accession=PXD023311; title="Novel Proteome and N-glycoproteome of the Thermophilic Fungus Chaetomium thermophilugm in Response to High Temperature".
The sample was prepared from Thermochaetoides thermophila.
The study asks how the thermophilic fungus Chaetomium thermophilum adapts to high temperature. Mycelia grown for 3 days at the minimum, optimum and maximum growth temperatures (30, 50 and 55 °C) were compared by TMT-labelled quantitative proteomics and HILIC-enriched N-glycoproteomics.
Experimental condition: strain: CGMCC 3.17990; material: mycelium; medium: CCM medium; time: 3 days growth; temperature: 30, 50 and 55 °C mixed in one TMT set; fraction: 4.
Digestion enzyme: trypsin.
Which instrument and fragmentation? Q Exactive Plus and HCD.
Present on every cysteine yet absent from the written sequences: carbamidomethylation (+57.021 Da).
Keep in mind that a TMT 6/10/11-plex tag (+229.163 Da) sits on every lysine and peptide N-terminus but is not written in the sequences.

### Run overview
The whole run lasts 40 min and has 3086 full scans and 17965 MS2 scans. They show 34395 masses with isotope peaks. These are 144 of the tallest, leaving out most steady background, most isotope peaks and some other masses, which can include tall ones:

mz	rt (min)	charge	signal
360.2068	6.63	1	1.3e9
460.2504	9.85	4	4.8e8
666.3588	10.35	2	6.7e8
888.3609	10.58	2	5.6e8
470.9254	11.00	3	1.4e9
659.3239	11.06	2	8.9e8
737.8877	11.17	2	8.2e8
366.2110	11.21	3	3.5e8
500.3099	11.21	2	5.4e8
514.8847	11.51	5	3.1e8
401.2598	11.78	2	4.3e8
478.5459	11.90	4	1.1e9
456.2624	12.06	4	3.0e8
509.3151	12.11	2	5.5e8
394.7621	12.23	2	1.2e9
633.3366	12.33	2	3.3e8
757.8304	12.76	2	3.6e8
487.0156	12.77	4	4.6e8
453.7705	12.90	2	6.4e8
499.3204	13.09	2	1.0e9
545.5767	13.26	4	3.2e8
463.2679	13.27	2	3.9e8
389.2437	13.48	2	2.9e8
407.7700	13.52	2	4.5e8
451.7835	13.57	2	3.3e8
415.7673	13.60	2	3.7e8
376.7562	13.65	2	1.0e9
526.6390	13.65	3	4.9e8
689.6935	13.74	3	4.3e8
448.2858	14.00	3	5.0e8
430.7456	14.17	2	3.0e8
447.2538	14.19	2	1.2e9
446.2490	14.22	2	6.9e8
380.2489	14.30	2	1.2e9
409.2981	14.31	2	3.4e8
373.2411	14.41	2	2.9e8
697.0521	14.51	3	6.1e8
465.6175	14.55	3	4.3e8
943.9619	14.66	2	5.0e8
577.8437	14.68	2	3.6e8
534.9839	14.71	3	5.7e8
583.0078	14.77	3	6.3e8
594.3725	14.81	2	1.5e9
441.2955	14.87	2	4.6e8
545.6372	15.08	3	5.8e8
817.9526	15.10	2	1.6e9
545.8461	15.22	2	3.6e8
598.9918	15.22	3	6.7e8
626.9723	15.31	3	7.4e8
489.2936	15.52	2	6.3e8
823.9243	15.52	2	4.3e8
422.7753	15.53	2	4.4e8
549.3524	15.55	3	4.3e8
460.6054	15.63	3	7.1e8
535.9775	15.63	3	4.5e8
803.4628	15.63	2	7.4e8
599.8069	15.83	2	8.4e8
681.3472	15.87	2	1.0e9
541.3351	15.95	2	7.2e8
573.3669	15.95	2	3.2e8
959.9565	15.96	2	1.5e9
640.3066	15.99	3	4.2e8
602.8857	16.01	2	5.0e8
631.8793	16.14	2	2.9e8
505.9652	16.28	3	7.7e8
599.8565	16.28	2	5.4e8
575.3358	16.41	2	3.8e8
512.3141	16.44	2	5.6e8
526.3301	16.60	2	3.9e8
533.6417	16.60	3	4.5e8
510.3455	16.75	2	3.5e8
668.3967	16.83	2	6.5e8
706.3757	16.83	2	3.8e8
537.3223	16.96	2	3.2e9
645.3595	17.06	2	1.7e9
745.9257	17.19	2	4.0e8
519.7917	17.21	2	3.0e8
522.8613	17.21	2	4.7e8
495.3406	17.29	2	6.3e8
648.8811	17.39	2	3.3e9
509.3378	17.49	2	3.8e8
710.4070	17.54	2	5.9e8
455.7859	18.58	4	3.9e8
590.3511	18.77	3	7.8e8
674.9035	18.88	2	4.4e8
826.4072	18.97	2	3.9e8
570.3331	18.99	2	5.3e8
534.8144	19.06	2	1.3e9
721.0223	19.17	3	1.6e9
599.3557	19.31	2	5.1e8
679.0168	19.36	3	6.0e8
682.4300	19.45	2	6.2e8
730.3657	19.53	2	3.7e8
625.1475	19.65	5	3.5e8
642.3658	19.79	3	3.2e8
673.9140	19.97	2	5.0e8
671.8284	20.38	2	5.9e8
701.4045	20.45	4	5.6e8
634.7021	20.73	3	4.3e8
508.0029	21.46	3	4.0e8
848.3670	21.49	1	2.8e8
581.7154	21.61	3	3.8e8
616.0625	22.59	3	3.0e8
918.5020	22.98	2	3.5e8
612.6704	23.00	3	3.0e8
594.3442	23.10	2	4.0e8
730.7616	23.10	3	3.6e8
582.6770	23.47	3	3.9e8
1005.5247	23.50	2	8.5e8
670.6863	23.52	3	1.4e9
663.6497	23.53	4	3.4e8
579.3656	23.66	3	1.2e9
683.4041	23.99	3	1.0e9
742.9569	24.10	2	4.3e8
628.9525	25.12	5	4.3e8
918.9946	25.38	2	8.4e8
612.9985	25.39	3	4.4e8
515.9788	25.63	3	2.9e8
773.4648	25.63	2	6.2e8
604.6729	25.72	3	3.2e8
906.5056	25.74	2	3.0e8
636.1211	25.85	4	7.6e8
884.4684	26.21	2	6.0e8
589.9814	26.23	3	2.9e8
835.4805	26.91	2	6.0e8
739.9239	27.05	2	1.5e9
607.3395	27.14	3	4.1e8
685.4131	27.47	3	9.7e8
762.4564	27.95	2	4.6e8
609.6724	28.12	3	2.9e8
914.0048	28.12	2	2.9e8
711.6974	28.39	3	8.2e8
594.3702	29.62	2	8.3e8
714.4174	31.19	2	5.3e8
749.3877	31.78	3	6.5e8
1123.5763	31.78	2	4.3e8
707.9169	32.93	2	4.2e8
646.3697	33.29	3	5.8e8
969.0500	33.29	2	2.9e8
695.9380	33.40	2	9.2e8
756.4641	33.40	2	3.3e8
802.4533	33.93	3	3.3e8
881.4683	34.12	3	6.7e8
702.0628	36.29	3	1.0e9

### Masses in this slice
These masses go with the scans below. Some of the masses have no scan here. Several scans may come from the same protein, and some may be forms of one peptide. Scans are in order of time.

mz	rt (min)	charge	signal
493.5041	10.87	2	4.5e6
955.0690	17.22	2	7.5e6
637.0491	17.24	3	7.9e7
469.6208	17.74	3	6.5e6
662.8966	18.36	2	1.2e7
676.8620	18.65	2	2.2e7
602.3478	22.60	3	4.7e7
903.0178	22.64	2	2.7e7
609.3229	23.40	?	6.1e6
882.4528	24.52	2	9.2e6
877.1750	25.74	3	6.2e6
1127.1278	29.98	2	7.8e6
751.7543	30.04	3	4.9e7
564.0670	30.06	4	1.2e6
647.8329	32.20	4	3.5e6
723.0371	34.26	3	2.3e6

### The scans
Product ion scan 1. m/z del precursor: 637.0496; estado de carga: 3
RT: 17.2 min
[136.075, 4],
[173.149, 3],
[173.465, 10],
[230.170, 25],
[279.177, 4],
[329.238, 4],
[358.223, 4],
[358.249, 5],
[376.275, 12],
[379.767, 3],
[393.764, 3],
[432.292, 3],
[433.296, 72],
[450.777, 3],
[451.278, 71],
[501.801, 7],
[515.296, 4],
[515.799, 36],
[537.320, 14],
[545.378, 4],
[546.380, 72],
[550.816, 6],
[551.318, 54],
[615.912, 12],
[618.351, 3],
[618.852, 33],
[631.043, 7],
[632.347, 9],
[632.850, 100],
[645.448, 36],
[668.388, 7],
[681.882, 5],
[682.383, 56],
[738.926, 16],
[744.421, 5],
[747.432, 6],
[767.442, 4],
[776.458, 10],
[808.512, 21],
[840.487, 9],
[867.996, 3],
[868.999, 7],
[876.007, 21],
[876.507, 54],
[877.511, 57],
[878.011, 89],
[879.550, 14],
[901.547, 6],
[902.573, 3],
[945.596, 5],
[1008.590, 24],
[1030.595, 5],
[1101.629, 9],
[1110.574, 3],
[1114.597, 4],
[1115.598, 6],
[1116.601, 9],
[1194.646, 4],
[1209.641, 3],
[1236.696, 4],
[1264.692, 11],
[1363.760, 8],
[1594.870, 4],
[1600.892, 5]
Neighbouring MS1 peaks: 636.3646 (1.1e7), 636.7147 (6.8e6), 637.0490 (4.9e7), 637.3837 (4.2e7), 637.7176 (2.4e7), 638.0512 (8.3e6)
Likeliest peptide: QKADEAYVIGK (very strong)
Protein: Pyruvate carboxylase (CTHT_0073000, G0SHQ5, Chaetomium thermophilum)
Identified fragments:
[136.075, 4] [immonium Y],
[173.149, 3] [?],
[173.465, 10] [?],
[230.170, 25] [tag ion],
[279.177, 4] [?],
[329.238, 4] [?],
[358.223, 4] [?],
[358.249, 5] [b2++],
[376.275, 12] [y1],
[379.767, 3] [?],
[393.764, 3] [b3++],
[432.292, 3] [?],
[433.296, 72] [y2],
[450.777, 3] [?],
[451.278, 71] [b4++],
[501.801, 7] [?],
[515.296, 4] [?],
[515.799, 36] [b5++],
[537.320, 14] [?],
[545.378, 4] [?],
[546.380, 72] [y3],
[550.816, 6] [?],
[551.318, 54] [b6++],
[615.912, 12] [?],
[618.351, 3] [?],
[618.852, 33] [?],
[631.043, 7] [p-H2O+++],
[632.347, 9] [?],
[632.850, 100] [b7++],
[645.448, 36] [y4],
[668.388, 7] [?],
[681.882, 5] [?],
[682.383, 56] [b8++],
[738.926, 16] [b9++],
[744.421, 5] [?],
[747.432, 6] [?],
[767.442, 4] [b10++],
[776.458, 10] [y10++],
[808.512, 21] [y5],
[840.487, 9] [?],
[867.996, 3] [?],
[868.999, 7] [?],
[876.007, 21] [?],
[876.507, 54] [?],
[877.511, 57] [?],
[878.011, 89] [?],
[879.550, 14] [y6],
[901.547, 6] [b4],
[902.573, 3] [?],
[945.596, 5] [?],
[1008.590, 24] [y7],
[1030.595, 5] [b5],
[1101.629, 9] [b6],
[1110.574, 3] [?],
[1114.597, 4] [?],
[1115.598, 6] [?],
[1116.601, 9] [?],
[1194.646, 4] [y9],
[1209.641, 3] [?],
[1236.696, 4] [a7],
[1264.692, 11] [b7],
[1363.760, 8] [b8],
[1594.870, 4] [?],
[1600.892, 5] [?]

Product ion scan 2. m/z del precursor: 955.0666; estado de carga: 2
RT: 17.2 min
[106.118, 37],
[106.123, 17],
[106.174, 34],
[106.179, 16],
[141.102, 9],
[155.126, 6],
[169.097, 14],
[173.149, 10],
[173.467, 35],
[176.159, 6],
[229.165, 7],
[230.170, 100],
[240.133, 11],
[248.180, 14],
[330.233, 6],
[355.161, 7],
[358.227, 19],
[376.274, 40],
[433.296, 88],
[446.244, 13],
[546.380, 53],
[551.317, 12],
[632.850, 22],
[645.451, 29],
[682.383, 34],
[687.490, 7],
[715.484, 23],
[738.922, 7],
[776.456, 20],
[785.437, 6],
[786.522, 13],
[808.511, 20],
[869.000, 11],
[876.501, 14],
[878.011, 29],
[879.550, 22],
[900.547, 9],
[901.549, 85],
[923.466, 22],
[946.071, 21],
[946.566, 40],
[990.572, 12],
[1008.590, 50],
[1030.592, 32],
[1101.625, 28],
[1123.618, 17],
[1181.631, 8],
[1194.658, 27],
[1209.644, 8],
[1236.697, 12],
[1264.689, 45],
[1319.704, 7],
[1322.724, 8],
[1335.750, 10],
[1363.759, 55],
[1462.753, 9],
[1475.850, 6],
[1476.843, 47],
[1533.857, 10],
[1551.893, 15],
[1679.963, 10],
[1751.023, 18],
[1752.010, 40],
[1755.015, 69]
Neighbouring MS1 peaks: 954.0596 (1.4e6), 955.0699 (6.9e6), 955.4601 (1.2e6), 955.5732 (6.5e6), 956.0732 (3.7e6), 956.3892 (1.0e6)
The same neutral mass as scan 1, in a different charge state and at about the same time. The peaks in common include that scan's y2, y3, y4, y5, y6, y7, y9 and y10++.
Likeliest peptide: QKADEAYVIGK (very strong)
Protein: Pyruvate carboxylase (CTHT_0073000, G0SHQ5, Chaetomium thermophilum)
Identified fragments:
[106.118, 37] [?],
[106.123, 17] [?],
[106.174, 34] [?],
[106.179, 16] [?],
[141.102, 9] [?],
[155.126, 6] [?],
[169.097, 14] [?],
[173.149, 10] [?],
[173.467, 35] [?],
[176.159, 6] [?],
[229.165, 7] [?],
[230.170, 100] [tag ion],
[240.133, 11] [?],
[248.180, 14] [?],
[330.233, 6] [a1],
[355.161, 7] [?],
[358.227, 19] [b1],
[376.274, 40] [y1],
[433.296, 88] [y2],
[446.244, 13] [?],
[546.380, 53] [y3],
[551.317, 12] [b6++],
[632.850, 22] [b7++],
[645.451, 29] [y4],
[682.383, 34] [b8++],
[687.490, 7] [a2],
[715.484, 23] [b2],
[738.922, 7] [b9++],
[776.456, 20] [y10++],
[785.437, 6] [?],
[786.522, 13] [b3],
[808.511, 20] [y5],
[869.000, 11] [?],
[876.501, 14] [?],
[878.011, 29] [?],
[879.550, 22] [y6],
[900.547, 9] [?],
[901.549, 85] [b4],
[923.466, 22] [?],
[946.071, 21] [p-H2O++],
[946.566, 40] [p-H2O++ 13C],
[990.572, 12] [y7-H2O],
[1008.590, 50] [y7],
[1030.592, 32] [b5],
[1101.625, 28] [b6],
[1123.618, 17] [y8],
[1181.631, 8] [?],
[1194.658, 27] [y9],
[1209.644, 8] [?],
[1236.697, 12] [a7],
[1264.689, 45] [b7],
[1319.704, 7] [?],
[1322.724, 8] [?],
[1335.750, 10] [?],
[1363.759, 55] [b8],
[1462.753, 9] [?],
[1475.850, 6] [?],
[1476.843, 47] [b9],
[1533.857, 10] [b10],
[1551.893, 15] [?],
[1679.963, 10] [?],
[1751.023, 18] [?],
[1752.010, 40] [?],
[1755.015, 69] [?]

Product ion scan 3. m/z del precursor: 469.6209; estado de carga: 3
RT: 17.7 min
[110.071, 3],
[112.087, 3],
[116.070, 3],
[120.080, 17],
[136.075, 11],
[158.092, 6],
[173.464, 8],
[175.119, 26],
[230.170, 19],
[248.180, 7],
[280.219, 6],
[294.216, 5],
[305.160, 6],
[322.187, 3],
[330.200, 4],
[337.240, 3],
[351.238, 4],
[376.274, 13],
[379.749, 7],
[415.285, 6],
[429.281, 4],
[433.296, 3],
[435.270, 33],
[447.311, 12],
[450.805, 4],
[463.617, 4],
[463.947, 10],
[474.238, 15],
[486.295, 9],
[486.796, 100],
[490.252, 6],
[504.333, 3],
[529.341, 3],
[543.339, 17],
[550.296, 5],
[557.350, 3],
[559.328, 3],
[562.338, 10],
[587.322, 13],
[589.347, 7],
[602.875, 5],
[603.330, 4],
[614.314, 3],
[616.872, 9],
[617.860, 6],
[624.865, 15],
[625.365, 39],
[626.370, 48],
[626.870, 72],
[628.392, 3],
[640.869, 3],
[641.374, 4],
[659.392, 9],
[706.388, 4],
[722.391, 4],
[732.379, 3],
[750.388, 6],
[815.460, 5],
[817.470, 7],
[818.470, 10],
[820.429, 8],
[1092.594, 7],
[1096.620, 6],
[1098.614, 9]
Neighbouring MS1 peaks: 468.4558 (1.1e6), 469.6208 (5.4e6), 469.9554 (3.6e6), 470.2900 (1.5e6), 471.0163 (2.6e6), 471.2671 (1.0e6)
Likeliest peptide: KNGVDIFR (very strong)
Protein: Pyruvate carboxylase (CTHT_0073000, G0SHQ5, Chaetomium thermophilum)
Identified fragments:
[110.071, 3] [?],
[112.087, 3] [immonium R-NH3],
[116.070, 3] [?],
[120.080, 17] [immonium F],
[136.075, 11] [?],
[158.092, 6] [y1-NH3],
[173.464, 8] [?],
[175.119, 26] [y1],
[230.170, 19] [tag ion],
[248.180, 7] [?],
[280.219, 6] [?],
[294.216, 5] [b1++],
[305.160, 6] [y2-NH3],
[322.187, 3] [y2],
[330.200, 4] [?],
[337.240, 3] [?],
[351.238, 4] [b2++],
[376.274, 13] [?],
[379.749, 7] [b3++],
[415.285, 6] [?],
[429.281, 4] [b4++],
[433.296, 3] [?],
[435.270, 33] [y3],
[447.311, 12] [?],
[450.805, 4] [?],
[463.617, 4] [p-H2O+++],
[463.947, 10] [p-NH3+++],
[474.238, 15] [?],
[486.295, 9] [?],
[486.796, 100] [b5++],
[490.252, 6] [?],
[504.333, 3] [?],
[529.341, 3] [?],
[543.339, 17] [b6++],
[550.296, 5] [y4],
[557.350, 3] [?],
[559.328, 3] [?],
[562.338, 10] [?],
[587.322, 13] [?],
[589.347, 7] [?],
[602.875, 5] [?],
[603.330, 4] [?],
[614.314, 3] [?],
[616.872, 9] [b7++],
[617.860, 6] [?],
[624.865, 15] [?],
[625.365, 39] [?],
[626.370, 48] [?],
[626.870, 72] [?],
[628.392, 3] [?],
[640.869, 3] [?],
[641.374, 4] [?],
[659.392, 9] [?],
[706.388, 4] [y6],
[722.391, 4] [?],
[732.379, 3] [?],
[750.388, 6] [?],
[815.460, 5] [?],
[817.470, 7] [?],
[818.470, 10] [?],
[820.429, 8] [y7],
[1092.594, 7] [?],
[1096.620, 6] [?],
[1098.614, 9] [?]

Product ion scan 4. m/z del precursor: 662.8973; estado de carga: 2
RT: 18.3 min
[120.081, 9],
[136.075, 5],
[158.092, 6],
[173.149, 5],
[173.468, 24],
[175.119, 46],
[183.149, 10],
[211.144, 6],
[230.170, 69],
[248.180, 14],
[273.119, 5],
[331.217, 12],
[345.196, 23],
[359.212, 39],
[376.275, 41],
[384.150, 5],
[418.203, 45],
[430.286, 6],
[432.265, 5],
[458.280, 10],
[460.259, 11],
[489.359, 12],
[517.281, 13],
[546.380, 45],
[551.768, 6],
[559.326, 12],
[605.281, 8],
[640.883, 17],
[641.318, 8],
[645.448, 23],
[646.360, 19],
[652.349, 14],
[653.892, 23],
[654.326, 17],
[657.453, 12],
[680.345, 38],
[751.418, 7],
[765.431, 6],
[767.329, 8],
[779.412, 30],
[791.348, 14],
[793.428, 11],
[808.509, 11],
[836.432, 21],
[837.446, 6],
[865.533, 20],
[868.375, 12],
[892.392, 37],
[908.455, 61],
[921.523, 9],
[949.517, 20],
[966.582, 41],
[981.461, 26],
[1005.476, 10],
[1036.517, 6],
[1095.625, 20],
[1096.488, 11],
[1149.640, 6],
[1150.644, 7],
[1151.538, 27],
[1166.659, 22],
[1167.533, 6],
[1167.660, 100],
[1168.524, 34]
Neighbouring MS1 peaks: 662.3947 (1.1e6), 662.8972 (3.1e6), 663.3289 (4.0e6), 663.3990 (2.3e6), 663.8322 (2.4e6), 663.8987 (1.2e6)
Likeliest peptide: ETGYVGLK (very strong)
Protein: ubiquitinyl hydrolase 1 (CTHT_0061210, G0SF90, Chaetomium thermophilum)
Identified fragments:
[120.081, 9] [?],
[136.075, 5] [immonium Y],
[158.092, 6] [?],
[173.149, 5] [?],
[173.468, 24] [?],
[175.119, 46] [?],
[183.149, 10] [?],
[211.144, 6] [?],
[230.170, 69] [tag ion],
[248.180, 14] [?],
[273.119, 5] [?],
[331.217, 12] [a1],
[345.196, 23] [?],
[359.212, 39] [b1],
[376.275, 41] [y1],
[384.150, 5] [?],
[418.203, 45] [?],
[430.286, 6] [?],
[432.265, 5] [a2],
[458.280, 10] [?],
[460.259, 11] [b2],
[489.359, 12] [y2],
[517.281, 13] [b3],
[546.380, 45] [y3],
[551.768, 6] [?],
[559.326, 12] [?],
[605.281, 8] [?],
[640.883, 17] [?],
[641.318, 8] [?],
[645.448, 23] [y4],
[646.360, 19] [?],
[652.349, 14] [a4],
[653.892, 23] [p-H2O++],
[654.326, 17] [?],
[657.453, 12] [?],
[680.345, 38] [b4],
[751.418, 7] [a5],
[765.431, 6] [?],
[767.329, 8] [?],
[779.412, 30] [b5],
[791.348, 14] [?],
[793.428, 11] [?],
[808.509, 11] [y5],
[836.432, 21] [b6],
[837.446, 6] [?],
[865.533, 20] [y6],
[868.375, 12] [?],
[892.392, 37] [?],
[908.455, 61] [?],
[921.523, 9] [a7],
[949.517, 20] [b7],
[966.582, 41] [y7],
[981.461, 26] [?],
[1005.476, 10] [?],
[1036.517, 6] [?],
[1095.625, 20] [?],
[1096.488, 11] [?],
[1149.640, 6] [?],
[1150.644, 7] [?],
[1151.538, 27] [?],
[1166.659, 22] [?],
[1167.533, 6] [?],
[1167.660, 100] [?],
[1168.524, 34] [?]
Another precursor seems to contribute: DLTSFDQDR, charge 2, m/z 663.33; its peaks: 175.119 [y1]; 418.203 [y3]; 458.280 [b2]; 559.326 [b3]; 646.360 [b4]; 767.329 [y6]; 793.428 [b5]; 868.375 [y7]; 908.455 [b6]; 981.461 [y8]; 1036.517 [b7]; 1151.538 [b8]

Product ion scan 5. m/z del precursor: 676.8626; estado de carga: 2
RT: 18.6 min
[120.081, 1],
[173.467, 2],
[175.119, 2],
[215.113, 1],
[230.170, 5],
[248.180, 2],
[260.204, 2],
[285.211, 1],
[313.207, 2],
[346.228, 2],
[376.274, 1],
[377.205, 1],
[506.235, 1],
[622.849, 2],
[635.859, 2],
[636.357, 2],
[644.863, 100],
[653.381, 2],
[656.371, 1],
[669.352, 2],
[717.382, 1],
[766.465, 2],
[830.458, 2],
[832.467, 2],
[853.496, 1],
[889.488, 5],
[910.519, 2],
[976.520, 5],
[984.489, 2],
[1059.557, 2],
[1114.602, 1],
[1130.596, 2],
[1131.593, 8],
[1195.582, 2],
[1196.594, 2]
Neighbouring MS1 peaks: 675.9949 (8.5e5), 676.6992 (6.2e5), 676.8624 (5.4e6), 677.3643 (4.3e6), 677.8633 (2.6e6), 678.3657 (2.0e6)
Likeliest peptide: M[+15.9949]SGPVISGFGR (strong)
Protein: Riboflavin kinase (CTHT_0041380, G0SA87, Chaetomium thermophilum)
Identified fragments:
[120.081, 1] [immonium F],
[173.467, 2] [?],
[175.119, 2] [y1],
[215.113, 1] [y2-NH3],
[230.170, 5] [tag ion],
[248.180, 2] [?],
[260.204, 2] [?],
[285.211, 1] [?],
[313.207, 2] [?],
[346.228, 2] [?],
[376.274, 1] [?],
[377.205, 1] [b1],
[506.235, 1] [y5-NH3],
[622.849, 2] [?],
[635.859, 2] [?],
[636.357, 2] [?],
[644.863, 100] [p-CH4SO++],
[653.381, 2] [b5-CH4SO],
[656.371, 1] [?],
[669.352, 2] [?],
[717.382, 1] [b5],
[766.465, 2] [b6-CH4SO],
[830.458, 2] [b6],
[832.467, 2] [y8],
[853.496, 1] [b7-CH4SO],
[889.488, 5] [y9],
[910.519, 2] [b8-CH4SO],
[976.520, 5] [y10],
[984.489, 2] [?],
[1059.557, 2] [?],
[1114.602, 1] [b10-CH4SO],
[1130.596, 2] [?],
[1131.593, 8] [?],
[1195.582, 2] [?],
[1196.594, 2] [?]

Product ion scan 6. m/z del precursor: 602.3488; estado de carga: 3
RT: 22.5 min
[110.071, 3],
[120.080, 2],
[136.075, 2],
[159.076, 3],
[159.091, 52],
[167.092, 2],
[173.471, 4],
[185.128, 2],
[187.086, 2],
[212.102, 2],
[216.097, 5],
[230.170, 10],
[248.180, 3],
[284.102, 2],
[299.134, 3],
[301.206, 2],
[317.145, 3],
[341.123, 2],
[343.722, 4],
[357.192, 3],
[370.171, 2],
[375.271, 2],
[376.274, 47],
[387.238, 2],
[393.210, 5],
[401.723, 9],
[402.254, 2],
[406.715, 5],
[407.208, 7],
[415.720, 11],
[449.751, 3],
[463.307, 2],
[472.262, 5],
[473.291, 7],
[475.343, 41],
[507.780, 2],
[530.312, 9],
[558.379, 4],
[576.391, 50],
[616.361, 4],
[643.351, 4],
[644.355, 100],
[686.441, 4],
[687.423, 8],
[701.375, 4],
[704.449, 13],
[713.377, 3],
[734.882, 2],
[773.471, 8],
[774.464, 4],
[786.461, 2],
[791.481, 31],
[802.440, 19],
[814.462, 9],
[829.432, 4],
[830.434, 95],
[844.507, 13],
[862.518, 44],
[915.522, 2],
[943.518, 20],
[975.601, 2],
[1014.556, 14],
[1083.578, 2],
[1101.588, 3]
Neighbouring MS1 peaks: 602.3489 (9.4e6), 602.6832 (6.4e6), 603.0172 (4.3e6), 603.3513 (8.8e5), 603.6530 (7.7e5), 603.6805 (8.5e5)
Likeliest peptide: ATAGNWIASQTVK (very strong)
Protein: Proteasome subunit beta (CTHT_0059780, G0SEU9, Chaetomium thermophilum)
Identified fragments:
[110.071, 3] [?],
[120.080, 2] [?],
[136.075, 2] [?],
[159.076, 3] [AS internal],
[159.091, 52] [immonium W],
[167.092, 2] [?],
[173.471, 4] [?],
[185.128, 2] [IA internal],
[187.086, 2] [?],
[212.102, 2] [?],
[216.097, 5] [SQ internal],
[230.170, 10] [tag ion],
[248.180, 3] [?],
[284.102, 2] [?],
[299.134, 3] [SQT-H2O internal],
[301.206, 2] [b1],
[317.145, 3] [SQT internal],
[341.123, 2] [?],
[343.722, 4] [y4-H2O++],
[357.192, 3] [?],
[370.171, 2] [?],
[375.271, 2] [?],
[376.274, 47] [y1],
[387.238, 2] [y5-H2O++],
[393.210, 5] [?],
[401.723, 9] [?],
[402.254, 2] [b2],
[406.715, 5] [?],
[407.208, 7] [?],
[415.720, 11] [?],
[449.751, 3] [?],
[463.307, 2] [?],
[472.262, 5] [?],
[473.291, 7] [b3],
[475.343, 41] [y2],
[507.780, 2] [?],
[530.312, 9] [b4],
[558.379, 4] [y3-H2O],
[576.391, 50] [y3],
[616.361, 4] [a5],
[643.351, 4] [?],
[644.355, 100] [b5],
[686.441, 4] [y4-H2O],
[687.423, 8] [y4-NH3],
[701.375, 4] [?],
[704.449, 13] [y4],
[713.377, 3] [?],
[734.882, 2] [?],
[773.471, 8] [y5-H2O],
[774.464, 4] [?],
[786.461, 2] [?],
[791.481, 31] [y5],
[802.440, 19] [a6],
[814.462, 9] [?],
[829.432, 4] [?],
[830.434, 95] [b6],
[844.507, 13] [y6-H2O],
[862.518, 44] [y6],
[915.522, 2] [a7],
[943.518, 20] [b7],
[975.601, 2] [y7],
[1014.556, 14] [b8],
[1083.578, 2] [b9-H2O],
[1101.588, 3] [b9]

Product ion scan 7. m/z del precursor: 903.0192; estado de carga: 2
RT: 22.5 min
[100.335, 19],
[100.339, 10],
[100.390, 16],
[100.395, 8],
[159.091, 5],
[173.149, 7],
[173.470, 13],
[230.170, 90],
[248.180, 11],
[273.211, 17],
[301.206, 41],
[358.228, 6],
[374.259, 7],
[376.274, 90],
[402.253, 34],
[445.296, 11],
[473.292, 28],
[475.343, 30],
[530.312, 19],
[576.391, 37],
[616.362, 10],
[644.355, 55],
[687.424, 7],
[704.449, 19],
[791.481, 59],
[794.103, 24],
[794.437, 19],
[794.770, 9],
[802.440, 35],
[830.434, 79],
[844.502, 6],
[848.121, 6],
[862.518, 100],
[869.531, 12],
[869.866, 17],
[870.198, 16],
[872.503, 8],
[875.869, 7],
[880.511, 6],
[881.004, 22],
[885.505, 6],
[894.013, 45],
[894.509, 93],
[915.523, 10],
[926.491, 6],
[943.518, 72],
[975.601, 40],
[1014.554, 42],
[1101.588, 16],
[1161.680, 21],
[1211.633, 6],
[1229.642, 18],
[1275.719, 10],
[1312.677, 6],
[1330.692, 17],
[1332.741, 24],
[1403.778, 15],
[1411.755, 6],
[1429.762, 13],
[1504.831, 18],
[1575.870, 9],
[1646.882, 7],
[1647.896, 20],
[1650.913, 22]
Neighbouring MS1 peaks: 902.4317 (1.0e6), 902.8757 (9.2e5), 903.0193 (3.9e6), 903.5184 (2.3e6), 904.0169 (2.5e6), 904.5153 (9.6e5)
Same neutral mass as scan 6, at another charge and at about the same time. Recurring here: scan 6's b9, y1, y2, y3, y4, y5, y6 and y7.
Likeliest peptide: ATAGNWIASQTVK (very strong)
Protein: Proteasome subunit beta (CTHT_0059780, G0SEU9, Chaetomium thermophilum)
Identified fragments:
[100.335, 19] [?],
[100.339, 10] [?],
[100.390, 16] [?],
[100.395, 8] [?],
[159.091, 5] [immonium W],
[173.149, 7] [?],
[173.470, 13] [?],
[230.170, 90] [tag ion],
[248.180, 11] [?],
[273.211, 17] [a1],
[301.206, 41] [b1],
[358.228, 6] [?],
[374.259, 7] [a2],
[376.274, 90] [y1],
[402.253, 34] [b2],
[445.296, 11] [a3],
[473.292, 28] [b3],
[475.343, 30] [y2],
[530.312, 19] [b4],
[576.391, 37] [y3],
[616.362, 10] [a5],
[644.355, 55] [b5],
[687.424, 7] [y4-NH3],
[704.449, 19] [y4],
[791.481, 59] [y5],
[794.103, 24] [?],
[794.437, 19] [?],
[794.770, 9] [?],
[802.440, 35] [a6],
[830.434, 79] [b6],
[844.502, 6] [y6-H2O],
[848.121, 6] [?],
[862.518, 100] [y6],
[869.531, 12] [?],
[869.866, 17] [?],
[870.198, 16] [?],
[872.503, 8] [?],
[875.869, 7] [?],
[880.511, 6] [?],
[881.004, 22] [?],
[885.505, 6] [?],
[894.013, 45] [p-H2O++],
[894.509, 93] [p-NH3++],
[915.523, 10] [a7],
[926.491, 6] [b7-NH3],
[943.518, 72] [b7],
[975.601, 40] [y7],
[1014.554, 42] [b8],
[1101.588, 16] [b9],
[1161.680, 21] [y8],
[1211.633, 6] [b10-H2O],
[1229.642, 18] [b10],
[1275.719, 10] [y9],
[1312.677, 6] [b11-H2O],
[1330.692, 17] [b11],
[1332.741, 24] [y10],
[1403.778, 15] [y11],
[1411.755, 6] [b12-H2O],
[1429.762, 13] [b12],
[1504.831, 18] [y12],
[1575.870, 9] [?],
[1646.882, 7] [?],
[1647.896, 20] [?],
[1650.913, 22] [?]

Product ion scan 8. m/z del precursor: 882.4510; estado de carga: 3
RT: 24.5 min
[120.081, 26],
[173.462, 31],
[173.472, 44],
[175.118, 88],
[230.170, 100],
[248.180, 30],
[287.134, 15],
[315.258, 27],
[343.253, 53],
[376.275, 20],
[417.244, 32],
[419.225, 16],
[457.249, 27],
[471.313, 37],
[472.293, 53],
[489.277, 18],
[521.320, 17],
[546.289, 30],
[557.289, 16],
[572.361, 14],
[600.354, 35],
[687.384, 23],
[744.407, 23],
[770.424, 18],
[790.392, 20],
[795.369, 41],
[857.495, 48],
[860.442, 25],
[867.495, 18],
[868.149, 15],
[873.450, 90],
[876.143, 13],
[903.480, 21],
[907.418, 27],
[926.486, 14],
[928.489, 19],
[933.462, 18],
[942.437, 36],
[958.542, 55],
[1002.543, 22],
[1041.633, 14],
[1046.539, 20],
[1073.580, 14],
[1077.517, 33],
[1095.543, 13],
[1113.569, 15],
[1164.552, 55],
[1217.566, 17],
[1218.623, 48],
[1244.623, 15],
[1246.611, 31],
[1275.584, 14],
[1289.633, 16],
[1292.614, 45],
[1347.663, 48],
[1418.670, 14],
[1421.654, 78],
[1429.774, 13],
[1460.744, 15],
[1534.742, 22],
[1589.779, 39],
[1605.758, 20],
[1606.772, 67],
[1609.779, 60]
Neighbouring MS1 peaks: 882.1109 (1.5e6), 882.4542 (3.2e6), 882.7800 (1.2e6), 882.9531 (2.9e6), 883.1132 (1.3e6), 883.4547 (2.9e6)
Likeliest peptide: AGLPSDSAQGLEN[+0.9840]QIESLDISNR as its M+1 isotope (weak) / AGLPSDSAQGLENQ[+0.9840]IESLDISNR as its M+1 isotope (very weak) / AGLPSDSAQGLENQIESLDISNR as its M+2 isotope (very weak)
Either deamidation, or the instrument picked a heavier isotope.
Protein: Autophagy-related protein 3 (CTHT_0011910, G0S107, Chaetomium thermophilum)
Identified fragments (first sequence):
[120.081, 26] [?],
[173.462, 31] [?],
[173.472, 44] [?],
[175.118, 88] [y1],
[230.170, 100] [tag ion],
[248.180, 30] [?],
[287.134, 15] [?],
[315.258, 27] [?],
[343.253, 53] [?],
[376.275, 20] [?],
[417.244, 32] [?],
[419.225, 16] [?],
[457.249, 27] [?],
[471.313, 37] [b3],
[472.293, 53] [?],
[489.277, 18] [y4],
[521.320, 17] [?],
[546.289, 30] [?],
[557.289, 16] [?],
[572.361, 14] [?],
[600.354, 35] [?],
[687.384, 23] [?],
[744.407, 23] [?],
[770.424, 18] [b6],
[790.392, 20] [?],
[795.369, 41] [?],
[857.495, 48] [?],
[860.442, 25] [?],
[867.495, 18] [?],
[868.149, 15] [?],
[873.450, 90] [?],
[876.143, 13] [?],
[903.480, 21] [?],
[907.418, 27] [?],
[926.486, 14] [?],
[928.489, 19] [b8],
[933.462, 18] [y8],
[942.437, 36] [?],
[958.542, 55] [?],
[1002.543, 22] [?],
[1041.633, 14] [?],
[1046.539, 20] [y9],
[1073.580, 14] [?],
[1077.517, 33] [?],
[1095.543, 13] [?],
[1113.569, 15] [b10],
[1164.552, 55] [?],
[1217.566, 17] [?],
[1218.623, 48] [?],
[1244.623, 15] [?],
[1246.611, 31] [?],
[1275.584, 14] [?],
[1289.633, 16] [y11],
[1292.614, 45] [?],
[1347.663, 48] [?],
[1418.670, 14] [y12],
[1421.654, 78] [?],
[1429.774, 13] [?],
[1460.744, 15] [?],
[1534.742, 22] [?],
[1589.779, 39] [?],
[1605.758, 20] [?],
[1606.772, 67] [?],
[1609.779, 60] [?]

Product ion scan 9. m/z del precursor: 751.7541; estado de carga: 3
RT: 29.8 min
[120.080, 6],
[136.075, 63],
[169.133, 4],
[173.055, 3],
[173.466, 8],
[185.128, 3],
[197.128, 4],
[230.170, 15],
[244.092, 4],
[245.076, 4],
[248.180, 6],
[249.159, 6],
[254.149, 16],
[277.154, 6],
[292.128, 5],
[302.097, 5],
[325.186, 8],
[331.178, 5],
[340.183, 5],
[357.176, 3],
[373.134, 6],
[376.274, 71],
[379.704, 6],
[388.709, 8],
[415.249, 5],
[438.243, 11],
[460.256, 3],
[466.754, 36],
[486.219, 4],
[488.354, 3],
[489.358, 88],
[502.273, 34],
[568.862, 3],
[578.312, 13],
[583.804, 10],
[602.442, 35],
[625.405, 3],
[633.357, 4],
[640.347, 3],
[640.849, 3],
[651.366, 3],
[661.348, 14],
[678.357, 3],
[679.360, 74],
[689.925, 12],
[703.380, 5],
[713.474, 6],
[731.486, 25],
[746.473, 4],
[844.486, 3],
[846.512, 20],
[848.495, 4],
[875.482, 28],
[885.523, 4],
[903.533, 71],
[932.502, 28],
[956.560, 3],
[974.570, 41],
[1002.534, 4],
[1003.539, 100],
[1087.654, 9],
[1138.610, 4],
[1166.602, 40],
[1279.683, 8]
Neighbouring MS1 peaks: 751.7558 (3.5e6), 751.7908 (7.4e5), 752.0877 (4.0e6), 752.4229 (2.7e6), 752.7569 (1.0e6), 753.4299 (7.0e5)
Likeliest peptide: GQYTPVGAYLAGDEIIK (very strong)
Protein: Pyruvate carboxylase (CTHT_0073000, G0SHQ5, Chaetomium thermophilum)
Identified fragments:
[120.080, 6] [?],
[136.075, 63] [immonium Y],
[169.133, 4] [PV-CO internal],
[173.055, 3] [GD internal],
[173.466, 8] [?],
[185.128, 3] [LA internal],
[197.128, 4] [PV internal],
[230.170, 15] [tag ion],
[244.092, 4] [AGD internal],
[245.076, 4] [DE internal],
[248.180, 6] [?],
[249.159, 6] [YL-CO internal],
[254.149, 16] [PVG internal],
[277.154, 6] [YL internal],
[292.128, 5] [QY internal],
[302.097, 5] [GDE internal],
[325.186, 8] [PVGA internal],
[331.178, 5] [?],
[340.183, 5] [?],
[357.176, 3] [LAGD internal],
[373.134, 6] [AGDE internal],
[376.274, 71] [y1],
[379.704, 6] [?],
[388.709, 8] [?],
[415.249, 5] [b2],
[438.243, 11] [?],
[460.256, 3] [?],
[466.754, 36] [?],
[486.219, 4] [?],
[488.354, 3] [?],
[489.358, 88] [y2],
[502.273, 34] [?],
[568.862, 3] [?],
[578.312, 13] [b3],
[583.804, 10] [?],
[602.442, 35] [y3],
[625.405, 3] [?],
[633.357, 4] [?],
[640.347, 3] [?],
[640.849, 3] [?],
[651.366, 3] [a4],
[661.348, 14] [b4-H2O],
[678.357, 3] [?],
[679.360, 74] [b4],
[689.925, 12] [?],
[703.380, 5] [?],
[713.474, 6] [y4-H2O],
[731.486, 25] [y4],
[746.473, 4] [?],
[844.486, 3] [?],
[846.512, 20] [y5],
[848.495, 4] [?],
[875.482, 28] [b6],
[885.523, 4] [y6-H2O],
[903.533, 71] [y6],
[932.502, 28] [b7],
[956.560, 3] [y7-H2O],
[974.570, 41] [y7],
[1002.534, 4] [?],
[1003.539, 100] [b8],
[1087.654, 9] [y8],
[1138.610, 4] [a9],
[1166.602, 40] [b9],
[1279.683, 8] [b10]

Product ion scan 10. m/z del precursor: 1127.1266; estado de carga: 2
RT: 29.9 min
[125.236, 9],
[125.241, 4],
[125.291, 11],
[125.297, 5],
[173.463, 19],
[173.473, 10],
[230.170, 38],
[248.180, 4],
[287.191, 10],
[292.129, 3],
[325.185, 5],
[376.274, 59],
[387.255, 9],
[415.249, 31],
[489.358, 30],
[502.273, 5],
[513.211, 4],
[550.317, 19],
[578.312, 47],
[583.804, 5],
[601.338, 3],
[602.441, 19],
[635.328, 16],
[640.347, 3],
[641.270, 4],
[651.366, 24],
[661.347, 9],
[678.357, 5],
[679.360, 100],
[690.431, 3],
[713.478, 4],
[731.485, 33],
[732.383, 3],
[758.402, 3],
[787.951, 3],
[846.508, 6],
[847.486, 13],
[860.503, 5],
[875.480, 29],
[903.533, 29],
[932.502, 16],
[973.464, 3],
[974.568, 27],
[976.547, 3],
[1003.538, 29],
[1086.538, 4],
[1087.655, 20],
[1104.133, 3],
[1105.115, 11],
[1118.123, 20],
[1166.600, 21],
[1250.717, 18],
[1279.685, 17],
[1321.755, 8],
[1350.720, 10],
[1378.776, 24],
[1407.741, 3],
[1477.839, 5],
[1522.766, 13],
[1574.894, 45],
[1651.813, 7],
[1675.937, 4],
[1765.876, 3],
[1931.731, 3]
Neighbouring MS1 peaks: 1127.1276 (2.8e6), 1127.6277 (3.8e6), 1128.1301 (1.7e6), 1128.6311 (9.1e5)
The same neutral mass as scan 9, in a different charge state and at about the same time. The peaks in common include scan 9's y1, y2, y3, y4, y5, y6, y7 and y8.
Likeliest peptide: GQYTPVGAYLAGDEIIK (very strong)
Protein: Pyruvate carboxylase (CTHT_0073000, G0SHQ5, Chaetomium thermophilum)
Identified fragments:
[125.236, 9] [?],
[125.241, 4] [?],
[125.291, 11] [?],
[125.297, 5] [?],
[173.463, 19] [?],
[173.473, 10] [?],
[230.170, 38] [tag ion],
[248.180, 4] [?],
[287.191, 10] [b1],
[292.129, 3] [QY internal],
[325.185, 5] [PVGA internal],
[376.274, 59] [y1],
[387.255, 9] [a2],
[415.249, 31] [b2],
[489.358, 30] [y2],
[502.273, 5] [?],
[513.211, 4] [?],
[550.317, 19] [a3],
[578.312, 47] [b3],
[583.804, 5] [?],
[601.338, 3] [?],
[602.441, 19] [y3],
[635.328, 16] [?],
[640.347, 3] [?],
[641.270, 4] [?],
[651.366, 24] [a4],
[661.347, 9] [b4-H2O],
[678.357, 5] [?],
[679.360, 100] [b4],
[690.431, 3] [?],
[713.478, 4] [y4-H2O],
[731.485, 33] [y4],
[732.383, 3] [?],
[758.402, 3] [b5-H2O],
[787.951, 3] [y13++],
[846.508, 6] [y5],
[847.486, 13] [a6],
[860.503, 5] [?],
[875.480, 29] [b6],
[903.533, 29] [y6],
[932.502, 16] [b7],
[973.464, 3] [?],
[974.568, 27] [y7],
[976.547, 3] [?],
[1003.538, 29] [b8],
[1086.538, 4] [?],
[1087.655, 20] [y8],
[1104.133, 3] [?],
[1105.115, 11] [?],
[1118.123, 20] [p-H2O++],
[1166.600, 21] [b9],
[1250.717, 18] [y9],
[1279.685, 17] [b10],
[1321.755, 8] [y10],
[1350.720, 10] [b11],
[1378.776, 24] [y11],
[1407.741, 3] [b12],
[1477.839, 5] [y12],
[1522.766, 13] [b13],
[1574.894, 45] [y13],
[1651.813, 7] [b14],
[1675.937, 4] [y14],
[1765.876, 3] [?],
[1931.731, 3] [?]

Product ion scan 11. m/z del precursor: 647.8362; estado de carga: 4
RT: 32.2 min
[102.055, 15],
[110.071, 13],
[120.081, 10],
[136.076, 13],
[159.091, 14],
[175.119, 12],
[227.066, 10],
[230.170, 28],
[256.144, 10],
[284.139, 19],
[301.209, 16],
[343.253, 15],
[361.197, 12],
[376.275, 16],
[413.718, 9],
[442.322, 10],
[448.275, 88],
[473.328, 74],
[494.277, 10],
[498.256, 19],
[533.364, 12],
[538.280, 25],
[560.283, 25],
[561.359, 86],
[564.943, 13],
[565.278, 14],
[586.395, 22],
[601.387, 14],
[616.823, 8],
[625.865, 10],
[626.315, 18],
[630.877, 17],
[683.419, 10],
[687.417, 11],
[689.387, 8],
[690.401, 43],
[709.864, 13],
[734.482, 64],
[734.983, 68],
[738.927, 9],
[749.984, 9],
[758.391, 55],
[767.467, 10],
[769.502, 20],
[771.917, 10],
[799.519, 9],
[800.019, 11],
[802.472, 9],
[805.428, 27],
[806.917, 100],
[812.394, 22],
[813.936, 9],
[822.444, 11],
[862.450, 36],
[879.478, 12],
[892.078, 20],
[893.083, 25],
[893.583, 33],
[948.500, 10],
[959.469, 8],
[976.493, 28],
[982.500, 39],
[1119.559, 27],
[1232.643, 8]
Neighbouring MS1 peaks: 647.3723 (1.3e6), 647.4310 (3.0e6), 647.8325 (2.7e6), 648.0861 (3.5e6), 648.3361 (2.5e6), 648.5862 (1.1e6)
Likeliest peptide: AFIEDGNPPWLHGLWQHWR (strong)
Protein: DUF3500 domain-containing protein (CTHT_0059850, G0SEV6, Chaetomium thermophilum)
Identified fragments:
[102.055, 15] [immonium E],
[110.071, 13] [immonium H],
[120.081, 10] [immonium F],
[136.076, 13] [?],
[159.091, 14] [immonium W],
[175.119, 12] [y1],
[227.066, 10] [?],
[230.170, 28] [tag ion],
[256.144, 10] [PW-CO internal],
[284.139, 19] [PW internal],
[301.209, 16] [b1],
[343.253, 15] [?],
[361.197, 12] [y2],
[376.275, 16] [?],
[413.718, 9] [?],
[442.322, 10] [?],
[448.275, 88] [b2],
[473.328, 74] [?],
[494.277, 10] [PPWL internal],
[498.256, 19] [y3],
[533.364, 12] [a3],
[538.280, 25] [y12+++],
[560.283, 25] [y8++],
[561.359, 86] [b3],
[564.943, 13] [?],
[565.278, 14] [?],
[586.395, 22] [?],
[601.387, 14] [?],
[616.823, 8] [y9++],
[625.865, 10] [?],
[626.315, 18] [y4],
[630.877, 17] [?],
[683.419, 10] [?],
[687.417, 11] [?],
[689.387, 8] [?],
[690.401, 43] [b4],
[709.864, 13] [y10++],
[734.482, 64] [?],
[734.983, 68] [?],
[738.927, 9] [?],
[749.984, 9] [?],
[758.391, 55] [y11++],
[767.467, 10] [?],
[769.502, 20] [?],
[771.917, 10] [?],
[799.519, 9] [?],
[800.019, 11] [?],
[802.472, 9] [?],
[805.428, 27] [b5],
[806.917, 100] [y12++],
[812.394, 22] [y5],
[813.936, 9] [?],
[822.444, 11] [?],
[862.450, 36] [b6],
[879.478, 12] [?],
[892.078, 20] [?],
[893.083, 25] [?],
[893.583, 33] [?],
[948.500, 10] [a7],
[959.469, 8] [b7-NH3],
[976.493, 28] [b7],
[982.500, 39] [y7],
[1119.559, 27] [y8],
[1232.643, 8] [y9]

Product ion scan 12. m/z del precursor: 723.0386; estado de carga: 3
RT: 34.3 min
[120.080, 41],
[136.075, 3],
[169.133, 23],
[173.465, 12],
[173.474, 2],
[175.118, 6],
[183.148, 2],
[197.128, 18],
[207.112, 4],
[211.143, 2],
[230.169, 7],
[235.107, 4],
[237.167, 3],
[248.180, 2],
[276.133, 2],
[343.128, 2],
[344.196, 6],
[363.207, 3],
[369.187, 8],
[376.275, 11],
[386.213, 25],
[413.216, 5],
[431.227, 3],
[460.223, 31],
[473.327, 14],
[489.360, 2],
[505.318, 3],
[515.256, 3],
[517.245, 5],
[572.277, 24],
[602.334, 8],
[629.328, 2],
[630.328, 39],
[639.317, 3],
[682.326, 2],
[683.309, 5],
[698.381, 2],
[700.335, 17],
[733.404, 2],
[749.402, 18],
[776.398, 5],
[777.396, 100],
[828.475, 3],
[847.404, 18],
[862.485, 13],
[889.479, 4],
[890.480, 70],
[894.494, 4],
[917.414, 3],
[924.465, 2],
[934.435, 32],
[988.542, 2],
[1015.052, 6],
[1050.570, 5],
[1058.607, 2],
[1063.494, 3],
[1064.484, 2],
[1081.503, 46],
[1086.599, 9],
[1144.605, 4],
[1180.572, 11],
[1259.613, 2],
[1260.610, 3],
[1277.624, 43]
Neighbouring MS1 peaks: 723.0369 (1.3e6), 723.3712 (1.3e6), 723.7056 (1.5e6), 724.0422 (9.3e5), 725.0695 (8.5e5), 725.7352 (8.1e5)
Likeliest peptide: DN[+0.9840]GLFIPVFSFQGEPNR (very strong)
Protein: ubiquitinyl hydrolase 1 (CTHT_0061210, G0SF90, Chaetomium thermophilum)
Identified fragments:
[120.080, 41] [immonium F],
[136.075, 3] [?],
[169.133, 23] [PV-CO internal],
[173.465, 12] [?],
[173.474, 2] [?],
[175.118, 6] [y1],
[183.148, 2] [IP-CO internal],
[197.128, 18] [PV internal],
[207.112, 4] [FS-CO internal],
[211.143, 2] [IP internal],
[230.169, 7] [tag ion],
[235.107, 4] [FS internal],
[237.167, 3] [?],
[248.180, 2] [?],
[276.133, 2] [FQ internal],
[343.128, 2] [?],
[344.196, 6] [PVF internal],
[363.207, 3] [?],
[369.187, 8] [y3-NH3],
[376.275, 11] [?],
[386.213, 25] [y3],
[413.216, 5] [?],
[431.227, 3] [PVFS internal],
[460.223, 31] [b2],
[473.327, 14] [?],
[489.360, 2] [?],
[505.318, 3] [?],
[515.256, 3] [y4],
[517.245, 5] [b3],
[572.277, 24] [y5],
[602.334, 8] [a4],
[629.328, 2] [?],
[630.328, 39] [b4],
[639.317, 3] [y11++],
[682.326, 2] [y6-H2O],
[683.309, 5] [y6-NH3],
[698.381, 2] [?],
[700.335, 17] [y6],
[733.404, 2] [?],
[749.402, 18] [a5],
[776.398, 5] [?],
[777.396, 100] [b5],
[828.475, 3] [?],
[847.404, 18] [y7],
[862.485, 13] [a6],
[889.479, 4] [?],
[890.480, 70] [b6],
[894.494, 4] [?],
[917.414, 3] [y8-NH3],
[924.465, 2] [?],
[934.435, 32] [y8],
[988.542, 2] [?],
[1015.052, 6] [?],
[1050.570, 5] [?],
[1058.607, 2] [a8],
[1063.494, 3] [y9-H2O],
[1064.484, 2] [y9-NH3],
[1081.503, 46] [y9],
[1086.599, 9] [b8],
[1144.605, 4] [?],
[1180.572, 11] [y10],
[1259.613, 2] [y11-H2O],
[1260.610, 3] [?],
[1277.624, 43] [y11]

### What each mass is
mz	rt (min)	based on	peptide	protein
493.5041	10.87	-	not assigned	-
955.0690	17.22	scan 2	QKADEAYVIGK	Pyruvate carboxylase (G0SHQ5)
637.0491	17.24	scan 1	QKADEAYVIGK	Pyruvate carboxylase (G0SHQ5)
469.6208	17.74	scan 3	KNGVDIFR	Pyruvate carboxylase (G0SHQ5)
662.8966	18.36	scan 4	ETGYVGLK	ubiquitinyl hydrolase 1 (G0SF90)
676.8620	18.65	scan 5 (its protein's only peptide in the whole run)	M[+15.9949]SGPVISGFGR	Riboflavin kinase (G0SA87) (rests on one peptide)
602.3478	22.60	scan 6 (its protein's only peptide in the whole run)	ATAGNWIASQTVK	Proteasome subunit beta (G0SEU9) (rests on one peptide)
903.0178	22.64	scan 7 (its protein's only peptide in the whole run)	ATAGNWIASQTVK	Proteasome subunit beta (G0SEU9) (rests on one peptide)
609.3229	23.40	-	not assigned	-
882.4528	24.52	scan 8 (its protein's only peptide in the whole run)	AGLPSDSAQGLEN[+0.9840]QIESLDISNR as its M+1 isotope (uncertain)	Autophagy-related protein 3 (G0S107) (rests on one peptide)
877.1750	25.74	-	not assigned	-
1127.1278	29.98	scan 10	GQYTPVGAYLAGDEIIK	Pyruvate carboxylase (G0SHQ5)
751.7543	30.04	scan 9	GQYTPVGAYLAGDEIIK	Pyruvate carboxylase (G0SHQ5)
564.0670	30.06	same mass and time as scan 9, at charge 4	GQYTPVGAYLAGDEIIK	Pyruvate carboxylase (G0SHQ5)
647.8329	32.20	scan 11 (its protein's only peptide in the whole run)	AFIEDGNPPWLHGLWQHWR	DUF3500 domain-containing protein (G0SEV6) (rests on one peptide)
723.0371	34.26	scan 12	DN[+0.9840]GLFIPVFSFQGEPNR	ubiquitinyl hydrolase 1 (G0SF90)

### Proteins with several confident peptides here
- Scans 1, 2, 3, 9 and 10: 3 peptides of Pyruvate carboxylase (CTHT_0073000, G0SHQ5, Chaetomium thermophilum). These scans cover residues 79-89, 91-107 and 680-687 of its 1192 residues.
- Scans 4 and 12: 2 peptides of ubiquitinyl hydrolase 1 (CTHT_0061210, G0SF90, Chaetomium thermophilum). These scans cover residues 249-256 and 1087-1103 of its 1195 residues.